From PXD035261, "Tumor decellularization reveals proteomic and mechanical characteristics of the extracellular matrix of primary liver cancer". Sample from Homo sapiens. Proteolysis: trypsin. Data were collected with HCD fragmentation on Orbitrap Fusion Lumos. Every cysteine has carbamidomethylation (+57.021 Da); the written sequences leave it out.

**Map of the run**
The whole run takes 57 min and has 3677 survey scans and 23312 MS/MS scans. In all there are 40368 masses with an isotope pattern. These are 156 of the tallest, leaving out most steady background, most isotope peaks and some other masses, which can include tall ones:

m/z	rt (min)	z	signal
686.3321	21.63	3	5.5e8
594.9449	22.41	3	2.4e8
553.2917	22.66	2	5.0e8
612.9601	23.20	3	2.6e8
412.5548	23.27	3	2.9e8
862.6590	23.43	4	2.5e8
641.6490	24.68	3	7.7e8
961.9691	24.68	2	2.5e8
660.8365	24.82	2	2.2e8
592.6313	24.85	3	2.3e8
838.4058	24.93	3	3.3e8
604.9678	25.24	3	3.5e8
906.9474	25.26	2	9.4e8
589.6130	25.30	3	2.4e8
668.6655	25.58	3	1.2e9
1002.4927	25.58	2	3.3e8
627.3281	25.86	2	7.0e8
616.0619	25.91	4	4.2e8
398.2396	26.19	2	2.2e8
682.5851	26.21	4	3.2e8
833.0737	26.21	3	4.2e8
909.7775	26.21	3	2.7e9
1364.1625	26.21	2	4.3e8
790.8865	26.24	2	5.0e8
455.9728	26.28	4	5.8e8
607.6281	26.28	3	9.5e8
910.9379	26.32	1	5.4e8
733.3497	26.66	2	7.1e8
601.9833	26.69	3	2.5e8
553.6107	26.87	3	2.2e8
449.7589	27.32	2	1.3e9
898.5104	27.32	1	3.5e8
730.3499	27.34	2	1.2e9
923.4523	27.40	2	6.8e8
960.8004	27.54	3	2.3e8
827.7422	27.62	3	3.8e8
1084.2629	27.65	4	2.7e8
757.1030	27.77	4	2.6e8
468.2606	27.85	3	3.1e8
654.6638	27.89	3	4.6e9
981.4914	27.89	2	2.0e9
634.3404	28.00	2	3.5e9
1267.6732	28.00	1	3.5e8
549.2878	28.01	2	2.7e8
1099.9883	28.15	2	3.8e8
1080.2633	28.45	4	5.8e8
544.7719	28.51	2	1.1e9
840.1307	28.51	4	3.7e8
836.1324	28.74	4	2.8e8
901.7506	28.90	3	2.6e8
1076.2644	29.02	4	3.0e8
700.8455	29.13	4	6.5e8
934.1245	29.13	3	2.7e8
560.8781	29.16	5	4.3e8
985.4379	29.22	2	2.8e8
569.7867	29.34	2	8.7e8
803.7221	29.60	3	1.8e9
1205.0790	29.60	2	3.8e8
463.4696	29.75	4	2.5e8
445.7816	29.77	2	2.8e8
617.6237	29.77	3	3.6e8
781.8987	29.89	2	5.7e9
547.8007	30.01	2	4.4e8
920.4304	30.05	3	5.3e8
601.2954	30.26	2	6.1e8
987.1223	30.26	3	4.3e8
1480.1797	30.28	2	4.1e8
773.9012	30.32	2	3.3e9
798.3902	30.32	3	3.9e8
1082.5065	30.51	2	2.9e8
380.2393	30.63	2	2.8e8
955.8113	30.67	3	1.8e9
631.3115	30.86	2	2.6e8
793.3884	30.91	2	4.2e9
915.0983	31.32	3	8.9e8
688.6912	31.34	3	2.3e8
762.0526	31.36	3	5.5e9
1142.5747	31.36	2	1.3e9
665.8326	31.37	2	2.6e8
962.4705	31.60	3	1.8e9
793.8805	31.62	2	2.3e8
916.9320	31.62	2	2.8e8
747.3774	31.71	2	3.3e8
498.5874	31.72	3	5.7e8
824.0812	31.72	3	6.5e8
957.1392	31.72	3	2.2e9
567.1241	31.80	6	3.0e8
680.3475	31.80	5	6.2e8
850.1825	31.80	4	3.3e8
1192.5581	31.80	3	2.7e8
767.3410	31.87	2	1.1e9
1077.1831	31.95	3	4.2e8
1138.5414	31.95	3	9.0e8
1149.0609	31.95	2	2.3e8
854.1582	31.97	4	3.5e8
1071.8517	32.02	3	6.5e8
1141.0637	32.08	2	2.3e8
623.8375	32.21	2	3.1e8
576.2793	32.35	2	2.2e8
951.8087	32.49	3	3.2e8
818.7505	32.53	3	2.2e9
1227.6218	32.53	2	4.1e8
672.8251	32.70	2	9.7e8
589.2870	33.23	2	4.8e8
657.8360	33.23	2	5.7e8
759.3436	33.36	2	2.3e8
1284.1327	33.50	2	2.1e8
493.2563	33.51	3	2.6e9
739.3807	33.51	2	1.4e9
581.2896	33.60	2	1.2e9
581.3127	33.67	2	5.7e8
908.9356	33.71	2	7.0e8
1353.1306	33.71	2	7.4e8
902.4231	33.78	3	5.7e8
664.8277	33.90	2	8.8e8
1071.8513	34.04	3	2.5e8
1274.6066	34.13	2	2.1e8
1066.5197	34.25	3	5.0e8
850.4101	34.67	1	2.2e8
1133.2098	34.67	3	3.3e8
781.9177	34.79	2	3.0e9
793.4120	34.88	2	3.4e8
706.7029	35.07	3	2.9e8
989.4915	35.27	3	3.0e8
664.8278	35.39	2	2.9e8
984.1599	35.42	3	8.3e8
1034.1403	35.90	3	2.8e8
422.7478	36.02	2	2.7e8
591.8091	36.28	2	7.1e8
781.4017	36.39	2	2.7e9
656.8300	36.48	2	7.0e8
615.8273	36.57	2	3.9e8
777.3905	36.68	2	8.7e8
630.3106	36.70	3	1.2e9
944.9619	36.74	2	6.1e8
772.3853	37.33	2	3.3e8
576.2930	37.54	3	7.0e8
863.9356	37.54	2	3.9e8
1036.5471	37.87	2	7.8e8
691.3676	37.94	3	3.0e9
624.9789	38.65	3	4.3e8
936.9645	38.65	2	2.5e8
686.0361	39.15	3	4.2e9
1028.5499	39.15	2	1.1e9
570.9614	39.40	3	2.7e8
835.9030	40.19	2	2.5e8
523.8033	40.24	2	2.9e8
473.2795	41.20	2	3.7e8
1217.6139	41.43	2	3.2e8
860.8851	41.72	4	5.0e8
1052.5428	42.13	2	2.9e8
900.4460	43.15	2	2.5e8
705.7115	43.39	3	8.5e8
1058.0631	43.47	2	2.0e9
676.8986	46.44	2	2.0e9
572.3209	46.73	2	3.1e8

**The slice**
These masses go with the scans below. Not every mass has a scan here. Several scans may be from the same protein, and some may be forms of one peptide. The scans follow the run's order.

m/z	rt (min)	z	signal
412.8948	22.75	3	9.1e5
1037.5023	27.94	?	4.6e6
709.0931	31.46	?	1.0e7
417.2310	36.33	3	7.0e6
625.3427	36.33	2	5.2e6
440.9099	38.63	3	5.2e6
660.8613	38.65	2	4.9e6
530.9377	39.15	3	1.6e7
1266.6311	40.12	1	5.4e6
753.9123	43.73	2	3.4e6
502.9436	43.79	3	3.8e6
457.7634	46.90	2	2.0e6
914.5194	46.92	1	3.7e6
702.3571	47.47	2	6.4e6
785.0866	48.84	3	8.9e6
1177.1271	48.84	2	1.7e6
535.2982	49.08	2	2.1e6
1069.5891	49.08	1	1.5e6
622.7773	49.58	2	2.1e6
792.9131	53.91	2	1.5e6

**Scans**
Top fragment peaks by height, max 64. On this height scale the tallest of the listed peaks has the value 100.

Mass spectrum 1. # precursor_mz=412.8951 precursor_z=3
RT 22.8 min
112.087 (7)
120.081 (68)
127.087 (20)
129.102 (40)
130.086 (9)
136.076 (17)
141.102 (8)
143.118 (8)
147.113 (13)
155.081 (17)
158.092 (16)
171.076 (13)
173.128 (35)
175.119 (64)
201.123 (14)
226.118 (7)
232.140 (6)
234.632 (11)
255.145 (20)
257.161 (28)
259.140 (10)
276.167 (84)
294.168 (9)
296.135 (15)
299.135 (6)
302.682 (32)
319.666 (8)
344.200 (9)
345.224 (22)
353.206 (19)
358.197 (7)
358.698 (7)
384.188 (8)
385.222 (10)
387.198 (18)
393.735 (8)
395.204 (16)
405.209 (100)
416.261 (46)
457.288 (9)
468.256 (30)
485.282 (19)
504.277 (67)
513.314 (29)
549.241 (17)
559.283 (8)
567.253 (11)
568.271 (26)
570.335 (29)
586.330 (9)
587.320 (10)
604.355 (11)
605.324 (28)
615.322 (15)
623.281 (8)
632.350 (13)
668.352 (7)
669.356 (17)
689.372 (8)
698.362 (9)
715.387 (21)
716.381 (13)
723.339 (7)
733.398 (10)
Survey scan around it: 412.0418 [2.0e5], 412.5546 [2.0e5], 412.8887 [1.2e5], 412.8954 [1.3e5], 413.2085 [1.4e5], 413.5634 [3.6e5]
Call: KRAEFTVETR
Reliability: very high, 99%
Explained peaks:
ion	m/z
immonium R-NH3	112.09
immonium F	120.08
y1-NH3	158.09
int(TV-CO)	173.13
y1	175.12
int(TV)	201.12
b4-NH3++	234.63
y2-NH3	259.14
y2	276.17
b6-H2O++	358.20
y3-H2O	387.20
y3	405.21
a4	457.29
b4-NH3	468.26
b4	485.28
y4	504.28
a5	604.36
y5	605.32
b5-NH3	615.32
b5	632.35
b6-H2O	715.39
b6	733.40

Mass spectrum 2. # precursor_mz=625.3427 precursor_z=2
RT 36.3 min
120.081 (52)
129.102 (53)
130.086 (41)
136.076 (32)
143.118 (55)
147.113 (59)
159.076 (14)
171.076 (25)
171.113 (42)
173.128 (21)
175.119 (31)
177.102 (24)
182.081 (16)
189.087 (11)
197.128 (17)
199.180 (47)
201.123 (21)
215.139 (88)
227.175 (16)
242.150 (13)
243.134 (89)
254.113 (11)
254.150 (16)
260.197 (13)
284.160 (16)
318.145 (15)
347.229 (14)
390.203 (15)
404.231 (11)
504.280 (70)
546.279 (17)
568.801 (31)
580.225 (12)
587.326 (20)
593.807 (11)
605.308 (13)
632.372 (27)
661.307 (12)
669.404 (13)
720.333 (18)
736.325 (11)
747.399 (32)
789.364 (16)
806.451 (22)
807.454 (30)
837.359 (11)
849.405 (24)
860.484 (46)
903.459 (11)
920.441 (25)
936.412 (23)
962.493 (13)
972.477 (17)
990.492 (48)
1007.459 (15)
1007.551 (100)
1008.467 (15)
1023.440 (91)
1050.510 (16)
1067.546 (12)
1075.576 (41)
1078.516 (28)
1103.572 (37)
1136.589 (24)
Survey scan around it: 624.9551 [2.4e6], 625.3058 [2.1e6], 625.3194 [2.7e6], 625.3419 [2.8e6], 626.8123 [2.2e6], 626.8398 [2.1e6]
Call: LEFLDRESIK
Reliability: very high, 99%
Explained peaks:
ion	m/z
immonium F	120.08
y1-H2O	129.10
y1-NH3	130.09
y1	147.11
int(SI-CO)	173.13
int(SI)	201.12
a2	215.14
b2	243.13
y2	260.20
y3	347.23
b3	390.20
y8++	504.28
y9++	568.80
y5	632.37
y6	747.40
y7	860.48
b7	903.46
a8	962.49
b8-H2O	972.48
b8	990.49
y8	1007.55
a9	1075.58
b9	1103.57
y9	1136.59

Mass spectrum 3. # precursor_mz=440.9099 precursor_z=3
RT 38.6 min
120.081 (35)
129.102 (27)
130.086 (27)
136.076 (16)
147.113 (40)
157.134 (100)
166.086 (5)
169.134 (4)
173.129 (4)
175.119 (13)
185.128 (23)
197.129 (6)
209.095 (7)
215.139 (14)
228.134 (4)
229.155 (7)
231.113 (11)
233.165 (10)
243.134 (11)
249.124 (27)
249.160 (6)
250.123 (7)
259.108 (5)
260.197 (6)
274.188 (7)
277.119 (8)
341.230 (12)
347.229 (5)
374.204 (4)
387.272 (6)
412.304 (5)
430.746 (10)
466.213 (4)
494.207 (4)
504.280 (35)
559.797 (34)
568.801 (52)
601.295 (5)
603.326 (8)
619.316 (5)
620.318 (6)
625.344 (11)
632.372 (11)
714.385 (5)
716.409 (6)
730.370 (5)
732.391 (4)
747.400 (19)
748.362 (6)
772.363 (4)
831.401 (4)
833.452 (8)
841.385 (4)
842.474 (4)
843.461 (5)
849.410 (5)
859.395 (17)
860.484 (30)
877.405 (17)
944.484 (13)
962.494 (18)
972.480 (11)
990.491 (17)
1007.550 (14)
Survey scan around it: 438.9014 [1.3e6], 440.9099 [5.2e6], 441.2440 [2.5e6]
Against scan 2, the neutral mass is about 71.04 Da heavier. Recurring here: that scan's y2, y3, y5, y6, y7, y8, y8++ and y9++.
Call: ALEFLDRESIK
Reliability: very high, 99%
Explained peaks:
ion	m/z
immonium F	120.08
y1-H2O	129.10
y1-NH3	130.09
y1	147.11
a2	157.13
b2	185.13
int(LE-CO)	215.14
int(LE)	243.13
int(EF-CO)	249.12
int(EF-H2O)	259.11
y2	260.20
int(EF)	277.12
y3	347.23
y6++	374.20
y7++	430.75
y8++	504.28
y9-H2O++	559.80
y9++	568.80
y10++	625.34
y5	632.37
y6-NH3	730.37
y6	747.40
y7-H2O	842.47
y7-NH3	843.46
y7	860.48
y8	1007.55

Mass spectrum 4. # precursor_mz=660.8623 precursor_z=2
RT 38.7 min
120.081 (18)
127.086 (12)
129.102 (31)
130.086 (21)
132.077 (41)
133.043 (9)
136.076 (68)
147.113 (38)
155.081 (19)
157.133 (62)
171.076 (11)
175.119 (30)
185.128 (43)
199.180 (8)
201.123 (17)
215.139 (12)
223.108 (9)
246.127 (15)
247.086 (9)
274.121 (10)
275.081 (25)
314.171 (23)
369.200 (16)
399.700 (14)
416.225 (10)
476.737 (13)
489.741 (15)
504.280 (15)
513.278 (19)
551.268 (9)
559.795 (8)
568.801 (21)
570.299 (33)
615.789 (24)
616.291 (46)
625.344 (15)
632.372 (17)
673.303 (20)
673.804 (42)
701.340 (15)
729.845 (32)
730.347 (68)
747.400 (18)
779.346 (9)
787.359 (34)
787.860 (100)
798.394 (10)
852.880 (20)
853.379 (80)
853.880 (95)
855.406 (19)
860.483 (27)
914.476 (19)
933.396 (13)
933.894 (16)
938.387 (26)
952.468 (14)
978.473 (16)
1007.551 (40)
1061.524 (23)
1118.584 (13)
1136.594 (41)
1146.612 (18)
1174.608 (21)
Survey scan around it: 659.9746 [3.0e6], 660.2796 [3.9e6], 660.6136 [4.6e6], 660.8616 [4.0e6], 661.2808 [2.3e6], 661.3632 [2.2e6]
The same neutral mass as scan 3, in a different charge state and at about the same time. Shared peaks include scan 3's y1, y5, y6, y7, y8, y8++, y9++ and y10++.
Call: ALEFLDRESIK
Reliability: very high, 99%
Explained peaks:
ion	m/z
immonium F	120.08
y1-H2O	129.10
y1-NH3	130.09
y1	147.11
a2	157.13
b2	185.13
b3	314.17
y8++	504.28
y9-H2O++	559.80
y9++	568.80
y10++	625.34
y5	632.37
y6	747.40
y7	860.48
y8	1007.55
b9	1061.52
y9-H2O	1118.58
y9	1136.59
a10	1146.61
b10	1174.61

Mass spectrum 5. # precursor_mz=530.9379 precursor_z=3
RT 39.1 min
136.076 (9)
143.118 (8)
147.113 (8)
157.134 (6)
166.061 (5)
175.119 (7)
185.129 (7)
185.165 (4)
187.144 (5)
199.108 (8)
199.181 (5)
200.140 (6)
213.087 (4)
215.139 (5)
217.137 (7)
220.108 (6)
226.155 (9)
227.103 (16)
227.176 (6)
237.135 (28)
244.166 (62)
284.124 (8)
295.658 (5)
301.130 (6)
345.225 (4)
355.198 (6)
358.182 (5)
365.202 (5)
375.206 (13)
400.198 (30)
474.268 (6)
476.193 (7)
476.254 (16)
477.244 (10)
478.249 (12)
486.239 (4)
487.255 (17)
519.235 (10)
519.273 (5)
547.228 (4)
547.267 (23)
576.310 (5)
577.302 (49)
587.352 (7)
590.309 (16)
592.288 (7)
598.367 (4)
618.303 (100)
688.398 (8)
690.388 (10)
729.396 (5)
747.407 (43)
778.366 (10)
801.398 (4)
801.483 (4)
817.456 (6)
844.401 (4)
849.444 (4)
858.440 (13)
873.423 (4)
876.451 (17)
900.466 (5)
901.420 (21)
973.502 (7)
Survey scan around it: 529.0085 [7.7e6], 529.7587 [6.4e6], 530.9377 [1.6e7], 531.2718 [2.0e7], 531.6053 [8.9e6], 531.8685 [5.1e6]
Call: VHYFAPEGLTTMPK
Reliability: very high, 99%
Explained peaks:
ion	m/z
immonium Y	136.08
y1	147.11
int(LT-CO)	187.14
int(PE-CO)	199.11
int(LT)	215.14
y2-H2O	226.16
int(PE)	227.10
b2	237.14
y2	244.17
int(PEG)	284.12
int(HY)	301.13
b6++	358.18
y7-H2O++	365.20
y3	375.21
b3	400.20
y4	476.25
y9-H2O++	478.25
y9++	487.26
int(HYFA)	519.24
a4	519.27
b4	547.27
y5	577.30
a5	590.31
b5	618.30
y6	690.39
y7-H2O	729.40
y7	747.41
b7	844.40
y8-H2O	858.44
a8	873.42
y8	876.45
b8	901.42
y9	973.50

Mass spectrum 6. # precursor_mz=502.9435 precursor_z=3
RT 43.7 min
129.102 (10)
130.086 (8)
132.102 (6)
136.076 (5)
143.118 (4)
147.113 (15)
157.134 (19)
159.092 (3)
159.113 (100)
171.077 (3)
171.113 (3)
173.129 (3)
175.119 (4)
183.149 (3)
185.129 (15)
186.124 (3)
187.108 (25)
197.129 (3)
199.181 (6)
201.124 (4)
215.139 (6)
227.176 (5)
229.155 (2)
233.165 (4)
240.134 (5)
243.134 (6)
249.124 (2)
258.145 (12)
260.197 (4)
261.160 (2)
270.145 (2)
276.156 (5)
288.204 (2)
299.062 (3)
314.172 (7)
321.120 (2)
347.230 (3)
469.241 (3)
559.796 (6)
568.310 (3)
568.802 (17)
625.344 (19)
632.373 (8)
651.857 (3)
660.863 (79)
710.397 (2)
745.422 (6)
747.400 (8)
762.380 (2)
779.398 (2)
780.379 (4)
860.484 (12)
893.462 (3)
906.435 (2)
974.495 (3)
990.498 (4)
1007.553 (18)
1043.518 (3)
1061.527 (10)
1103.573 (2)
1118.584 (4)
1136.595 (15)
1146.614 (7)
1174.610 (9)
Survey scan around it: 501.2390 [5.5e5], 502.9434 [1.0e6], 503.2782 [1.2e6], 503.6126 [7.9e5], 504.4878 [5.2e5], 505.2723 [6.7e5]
Relative to scan 4, the neutral mass is about 186.10 Da heavier. The peaks in common include scan 4's y1, y5, y6, y7, y8, y9, y9++ and y10++.
Call: SVALEFLDRESIK
Reliability: very high, 99%
Explained peaks:
ion	m/z
y1-H2O	129.10
y1-NH3	130.09
int(VA-CO)	143.12
y1	147.11
int(AL-CO)	157.13
a2	159.11
int(VA)	171.11
int(SI-CO)	173.13
int(AL)	185.13
b2	187.11
int(SI)	201.12
int(LE-CO)	215.14
int(FL-CO)	233.17
b3-H2O	240.13
int(LE)	243.13
b3	258.15
y2	260.20
int(FL)	261.16
int(ALE)	314.17
y3	347.23
y9-H2O++	559.80
y9++	568.80
y10++	625.34
y5	632.37
y11-H2O++	651.86
y11++	660.86
y12++	710.40
y6	747.40
y7	860.48
y8	1007.55
y9-H2O	1118.58
y9	1136.60

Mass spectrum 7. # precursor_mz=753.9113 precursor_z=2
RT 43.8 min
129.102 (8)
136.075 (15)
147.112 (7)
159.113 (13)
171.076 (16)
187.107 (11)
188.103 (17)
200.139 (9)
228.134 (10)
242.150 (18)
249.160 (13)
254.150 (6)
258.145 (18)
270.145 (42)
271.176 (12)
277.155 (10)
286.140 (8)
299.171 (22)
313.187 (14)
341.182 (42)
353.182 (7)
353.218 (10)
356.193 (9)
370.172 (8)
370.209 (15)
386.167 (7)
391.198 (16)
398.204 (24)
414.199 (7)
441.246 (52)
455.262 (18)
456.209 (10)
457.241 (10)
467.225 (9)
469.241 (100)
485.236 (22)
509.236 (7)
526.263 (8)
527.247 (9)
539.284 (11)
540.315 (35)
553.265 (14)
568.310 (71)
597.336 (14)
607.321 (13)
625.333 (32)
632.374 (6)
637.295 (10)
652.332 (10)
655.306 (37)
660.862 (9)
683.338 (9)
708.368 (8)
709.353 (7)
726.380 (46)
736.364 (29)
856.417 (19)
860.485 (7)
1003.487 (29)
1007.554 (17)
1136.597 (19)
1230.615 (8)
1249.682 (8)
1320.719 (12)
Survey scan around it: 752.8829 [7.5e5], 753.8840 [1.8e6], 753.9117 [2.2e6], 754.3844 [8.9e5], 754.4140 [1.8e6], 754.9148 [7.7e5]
Same neutral mass as scan 6, in a different charge state and at about the same time. Recurring here: scan 6's b2, b3, y1, y5, y7, y8, y9 and y11++.
Call: SVALEFLDRESIK
Reliability: high, 95%
Explained peaks:
ion	m/z
y1-H2O	129.10
y1	147.11
a2	159.11
b2	187.11
b3	258.15
b4-H2O	353.22
y5	632.37
y11++	660.86
y7	860.49
y8	1007.55
y9	1136.60
y10	1249.68
y11	1320.72

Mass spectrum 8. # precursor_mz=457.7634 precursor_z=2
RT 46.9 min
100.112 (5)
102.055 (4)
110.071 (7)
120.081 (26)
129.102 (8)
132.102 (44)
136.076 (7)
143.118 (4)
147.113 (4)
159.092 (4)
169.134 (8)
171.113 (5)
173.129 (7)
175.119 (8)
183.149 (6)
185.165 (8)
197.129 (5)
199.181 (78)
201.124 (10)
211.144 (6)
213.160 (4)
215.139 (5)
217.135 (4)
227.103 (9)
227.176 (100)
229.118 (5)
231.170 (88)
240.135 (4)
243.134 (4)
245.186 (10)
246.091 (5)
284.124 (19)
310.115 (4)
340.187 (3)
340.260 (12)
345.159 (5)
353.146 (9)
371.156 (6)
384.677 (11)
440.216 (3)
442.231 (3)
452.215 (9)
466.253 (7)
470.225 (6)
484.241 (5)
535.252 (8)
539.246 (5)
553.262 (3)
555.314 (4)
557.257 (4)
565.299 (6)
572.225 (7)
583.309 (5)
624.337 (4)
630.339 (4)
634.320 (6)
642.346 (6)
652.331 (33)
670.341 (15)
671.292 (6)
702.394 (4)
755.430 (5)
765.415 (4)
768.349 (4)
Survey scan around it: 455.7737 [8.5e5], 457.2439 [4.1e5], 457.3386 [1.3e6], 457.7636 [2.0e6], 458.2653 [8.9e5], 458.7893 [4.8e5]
Call: LPEGSVSLI
Reliability: very high, 99%
Explained peaks:
ion	m/z
immonium E	102.06
y1	132.10
a2	183.15
b2	211.14
y2-H2O	227.18
y2	245.19
b3	340.19
b5	484.24
a6	555.31
b6-H2O	565.30
b6	583.31
a7	642.35
b7-H2O	652.33
b7	670.34
b8-H2O	765.42

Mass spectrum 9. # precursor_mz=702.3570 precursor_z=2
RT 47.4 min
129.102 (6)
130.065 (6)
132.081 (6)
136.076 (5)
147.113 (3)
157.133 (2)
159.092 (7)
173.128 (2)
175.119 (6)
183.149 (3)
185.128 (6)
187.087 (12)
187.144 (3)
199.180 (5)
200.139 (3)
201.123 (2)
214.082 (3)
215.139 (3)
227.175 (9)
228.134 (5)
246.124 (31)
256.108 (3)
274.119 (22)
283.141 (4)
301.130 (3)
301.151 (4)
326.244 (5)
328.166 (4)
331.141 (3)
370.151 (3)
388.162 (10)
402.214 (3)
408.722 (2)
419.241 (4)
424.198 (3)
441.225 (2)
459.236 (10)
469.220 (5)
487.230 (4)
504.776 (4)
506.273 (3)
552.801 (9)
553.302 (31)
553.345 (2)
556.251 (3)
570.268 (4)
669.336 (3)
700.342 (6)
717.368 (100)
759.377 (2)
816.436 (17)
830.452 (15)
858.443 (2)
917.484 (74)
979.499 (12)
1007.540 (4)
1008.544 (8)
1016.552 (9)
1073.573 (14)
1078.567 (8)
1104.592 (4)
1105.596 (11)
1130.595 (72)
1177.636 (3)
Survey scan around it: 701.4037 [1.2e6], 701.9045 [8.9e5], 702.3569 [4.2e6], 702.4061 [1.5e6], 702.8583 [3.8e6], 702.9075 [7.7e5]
Call: SWGGVSIPNSPFR
Reliability: very high, 99%
Explained peaks:
ion	m/z
immonium W	159.09
int(SI-CO)	173.13
y1	175.12
int(SI)	201.12
a2	246.12
b2-H2O	256.11
b2	274.12
int(WGG)	301.13
int(GGVS)	301.15
b3	331.14
b4-H2O	370.15
b4	388.16
y3-NH3	402.21
y3	419.24
a5	459.24
b5-H2O	469.22
b5	487.23
y4	506.27
b6-H2O	556.25
b7-H2O	669.34
y6-NH3	700.34
y6	717.37
y7	830.45
y8	917.48
y9	1016.55
y10	1073.57
y11	1130.60

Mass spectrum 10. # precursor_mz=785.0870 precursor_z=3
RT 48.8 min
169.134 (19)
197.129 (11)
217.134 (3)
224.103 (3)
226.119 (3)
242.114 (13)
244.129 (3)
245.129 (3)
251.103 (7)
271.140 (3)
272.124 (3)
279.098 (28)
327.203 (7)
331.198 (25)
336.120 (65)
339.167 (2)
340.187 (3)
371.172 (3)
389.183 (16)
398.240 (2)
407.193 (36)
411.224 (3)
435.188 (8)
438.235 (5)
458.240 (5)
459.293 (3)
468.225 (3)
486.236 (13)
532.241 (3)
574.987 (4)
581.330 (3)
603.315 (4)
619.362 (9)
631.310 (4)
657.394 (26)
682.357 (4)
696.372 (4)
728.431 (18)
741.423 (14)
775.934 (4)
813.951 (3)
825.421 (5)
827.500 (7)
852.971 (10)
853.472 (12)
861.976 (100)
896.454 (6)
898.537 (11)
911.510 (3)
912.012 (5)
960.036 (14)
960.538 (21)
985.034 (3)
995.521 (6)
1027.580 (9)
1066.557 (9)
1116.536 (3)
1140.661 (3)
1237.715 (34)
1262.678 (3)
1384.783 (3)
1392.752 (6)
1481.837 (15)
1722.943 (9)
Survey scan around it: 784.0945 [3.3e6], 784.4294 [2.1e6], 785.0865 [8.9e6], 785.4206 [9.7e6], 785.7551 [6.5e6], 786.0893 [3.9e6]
Call: YDGVPVPGSPFPLEAVAPTKPSK
Reliability: very high, 99%
Explained peaks:
ion	m/z
int(VP-CO)	169.13
int(VP)	197.13
int(PF-CO)	217.13
int(PGS-H2O)	224.10
int(PGS)	242.11
int(PF)	245.13
a2	251.10
int(DGV)	272.12
b2	279.10
int(PTK)	327.20
y3	331.20
b3	336.12
int(PGSP)	339.17
int(PLE)	340.19
int(GSPF)	389.18
int(APTK)	398.24
a4	407.19
int(PLEA)	411.22
b4	435.19
int(PVPGS)	438.24
y4	459.29
int(PGSPF)	486.24
b5	532.24
int(PLEAVA)	581.33
a6	603.32
y12++	619.36
b6	631.31
y6	657.39
y7	728.43
y14++	741.42
y15-H2O++	775.93
y8	827.50
y17-H2O++	852.97
y17-H2O++ isotope	853.47
y17++	861.98
y9	898.54
y18++	911.51
y18++ isotope	912.01
y19++	960.04
y19++ isotope	960.54
y10	1027.58
b11	1116.54
y11	1140.66
y12	1237.72
y13	1384.78
y14	1481.84
y17	1722.94

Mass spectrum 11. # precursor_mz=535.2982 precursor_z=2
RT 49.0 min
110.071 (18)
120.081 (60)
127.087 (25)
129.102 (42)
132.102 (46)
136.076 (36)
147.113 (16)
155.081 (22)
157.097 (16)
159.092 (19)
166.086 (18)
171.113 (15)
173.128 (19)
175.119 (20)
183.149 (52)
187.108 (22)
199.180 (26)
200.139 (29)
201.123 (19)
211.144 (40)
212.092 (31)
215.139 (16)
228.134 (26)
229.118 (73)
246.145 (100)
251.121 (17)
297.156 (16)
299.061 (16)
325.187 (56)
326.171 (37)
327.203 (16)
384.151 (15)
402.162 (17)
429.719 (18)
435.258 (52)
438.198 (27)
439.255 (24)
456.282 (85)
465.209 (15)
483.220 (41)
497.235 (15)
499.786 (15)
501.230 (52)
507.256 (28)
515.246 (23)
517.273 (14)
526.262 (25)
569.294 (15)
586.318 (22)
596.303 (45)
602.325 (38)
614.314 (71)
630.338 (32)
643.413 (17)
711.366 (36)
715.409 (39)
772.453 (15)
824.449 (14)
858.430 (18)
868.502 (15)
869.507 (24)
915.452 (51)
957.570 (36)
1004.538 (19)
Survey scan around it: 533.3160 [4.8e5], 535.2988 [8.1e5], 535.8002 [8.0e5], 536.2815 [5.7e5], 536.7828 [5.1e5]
Call: VGSAADIPINI
Reliability: very high, 99%
Explained peaks:
ion	m/z
a2	129.10
y1	132.10
b2	157.10
y2-H2O	228.13
y2-NH3	229.12
y2	246.15
b4-H2O	297.16
int(PIN)	325.19
int(DIP)	326.17
y4-NH3	439.26
y4	456.28
b6-H2O	483.22
b6	501.23
a7	586.32
b7-H2O	596.30
b7	614.31
b8	711.37
b9	824.45

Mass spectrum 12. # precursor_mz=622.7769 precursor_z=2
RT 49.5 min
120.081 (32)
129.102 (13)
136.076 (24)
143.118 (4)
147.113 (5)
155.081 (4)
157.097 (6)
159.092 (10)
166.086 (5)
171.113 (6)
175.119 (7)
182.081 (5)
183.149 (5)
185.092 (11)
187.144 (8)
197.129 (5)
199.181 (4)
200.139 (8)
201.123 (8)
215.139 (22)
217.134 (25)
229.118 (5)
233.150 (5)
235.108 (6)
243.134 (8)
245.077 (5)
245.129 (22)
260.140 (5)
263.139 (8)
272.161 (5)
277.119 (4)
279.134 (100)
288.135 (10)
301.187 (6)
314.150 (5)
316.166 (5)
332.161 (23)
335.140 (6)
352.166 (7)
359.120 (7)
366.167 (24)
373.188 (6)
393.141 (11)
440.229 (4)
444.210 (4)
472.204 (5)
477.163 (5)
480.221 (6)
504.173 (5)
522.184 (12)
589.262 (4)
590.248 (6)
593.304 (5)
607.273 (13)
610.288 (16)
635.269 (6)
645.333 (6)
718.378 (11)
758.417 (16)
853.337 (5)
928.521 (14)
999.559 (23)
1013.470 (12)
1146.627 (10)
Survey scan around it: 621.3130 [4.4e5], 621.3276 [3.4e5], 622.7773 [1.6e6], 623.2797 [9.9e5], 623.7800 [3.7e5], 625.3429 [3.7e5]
Call: YGGDEIPFSPY
Reliability: very high, 99%
Explained peaks:
ion	m/z
immonium F	120.08
immonium Y	136.08
y1	182.08
y2	279.13
int(PFS-H2O)	314.15
int(PFS)	332.16
int(GGDE)	359.12
y3	366.17
b4	393.14
b5-H2O	504.17
b5	522.18
a6	607.27
y5	610.29
b6	635.27

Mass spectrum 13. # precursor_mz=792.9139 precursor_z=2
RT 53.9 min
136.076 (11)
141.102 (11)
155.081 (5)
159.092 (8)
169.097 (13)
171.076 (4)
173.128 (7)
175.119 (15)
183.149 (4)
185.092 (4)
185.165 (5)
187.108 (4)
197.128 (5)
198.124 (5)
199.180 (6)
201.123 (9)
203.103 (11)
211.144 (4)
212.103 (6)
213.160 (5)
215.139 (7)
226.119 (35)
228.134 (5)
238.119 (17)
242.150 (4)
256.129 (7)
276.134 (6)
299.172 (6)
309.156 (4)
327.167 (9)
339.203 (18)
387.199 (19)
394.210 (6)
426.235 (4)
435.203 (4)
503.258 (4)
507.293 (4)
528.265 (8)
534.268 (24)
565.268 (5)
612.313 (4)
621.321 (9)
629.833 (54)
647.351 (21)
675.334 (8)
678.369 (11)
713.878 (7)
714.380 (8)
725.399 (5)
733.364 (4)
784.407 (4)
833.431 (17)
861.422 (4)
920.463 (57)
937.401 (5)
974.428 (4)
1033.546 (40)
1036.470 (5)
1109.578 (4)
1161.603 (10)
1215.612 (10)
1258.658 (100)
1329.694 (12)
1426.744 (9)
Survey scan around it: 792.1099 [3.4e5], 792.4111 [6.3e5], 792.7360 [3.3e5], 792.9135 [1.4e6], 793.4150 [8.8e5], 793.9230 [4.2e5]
Call: GTPAPQISWIFPDR
Reliability: very high, 99%
Explained peaks:
ion	m/z
int(PA-CO)	141.10
immonium W	159.09
int(PA)	169.10
int(IS-CO)	173.13
y1	175.12
int(PQ-CO)	198.12
int(IS)	201.12
int(PQ)	226.12
a3	228.13
b3-H2O	238.12
int(QI)	242.15
b3	256.13
a4	299.17
b4-H2O	309.16
b4	327.17
int(PQI)	339.20
y3	387.20
int(PAPQ)	394.21
int(PQIS)	426.24
int(PAPQI)	507.29
y4	534.27
int(PQISW)	612.31
y10-NH3++	621.32
y10++	629.83
y5	647.35
y12++	713.88
y12++ isotope	714.38
int(PQISWI)	725.40
y6	833.43
y7	920.46
y8	1033.55
y9	1161.60
y10	1258.66
y11	1329.69
y12	1426.74

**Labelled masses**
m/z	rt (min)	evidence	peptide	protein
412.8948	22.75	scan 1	KRAEFTVETR	FLNA
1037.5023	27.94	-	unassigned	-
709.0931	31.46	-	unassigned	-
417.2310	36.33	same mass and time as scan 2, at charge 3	LEFLDRESIK	FLNA (or a close relative)
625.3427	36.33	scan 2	LEFLDRESIK	FLNA (or a close relative)
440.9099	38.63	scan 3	ALEFLDRESIK	FLNA (or a close relative)
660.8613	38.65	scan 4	ALEFLDRESIK	FLNA (or a close relative)
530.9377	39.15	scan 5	VHYFAPEGLTTMPK	ITIH4
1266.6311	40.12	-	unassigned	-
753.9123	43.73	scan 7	SVALEFLDRESIK	FLNA (or a close relative)
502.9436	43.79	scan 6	SVALEFLDRESIK	FLNA (or a close relative)
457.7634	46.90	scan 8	LPEGSVSLI	ITIH4
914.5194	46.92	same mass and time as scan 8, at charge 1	LPEGSVSLI	ITIH4
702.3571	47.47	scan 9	SWGGVSIPNSPFR	FLNA
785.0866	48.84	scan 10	YDGVPVPGSPFPLEAVAPTKPSK	FLNA
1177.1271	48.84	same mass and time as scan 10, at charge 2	YDGVPVPGSPFPLEAVAPTKPSK	FLNA
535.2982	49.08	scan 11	VGSAADIPINI	FLNA
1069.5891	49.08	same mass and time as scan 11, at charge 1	VGSAADIPINI	FLNA
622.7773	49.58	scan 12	YGGDEIPFSPY	FLNA
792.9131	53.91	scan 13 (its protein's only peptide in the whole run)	GTPAPQISWIFPDR	MXRA5 (rests on one peptide)

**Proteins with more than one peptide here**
- Scans 1, 2, 3, 4, 6, 7, 9, 10, 11 and 12: 8 peptides of Filamin-A (FLNA, P21333). These scans cover residues 108-120, 300-309, 748-760, 1047-1069, 1622-1632 and 1965-1975 of its 2647 residues. 3 of the peptides could also come from a close relative.
- Scans 5 and 8: 2 peptides of Inter-alpha-trypsin inhibitor heavy chain H4 (ITIH4, Q14624). These scans cover residues 260-273 and 372-380 of its 930 residues.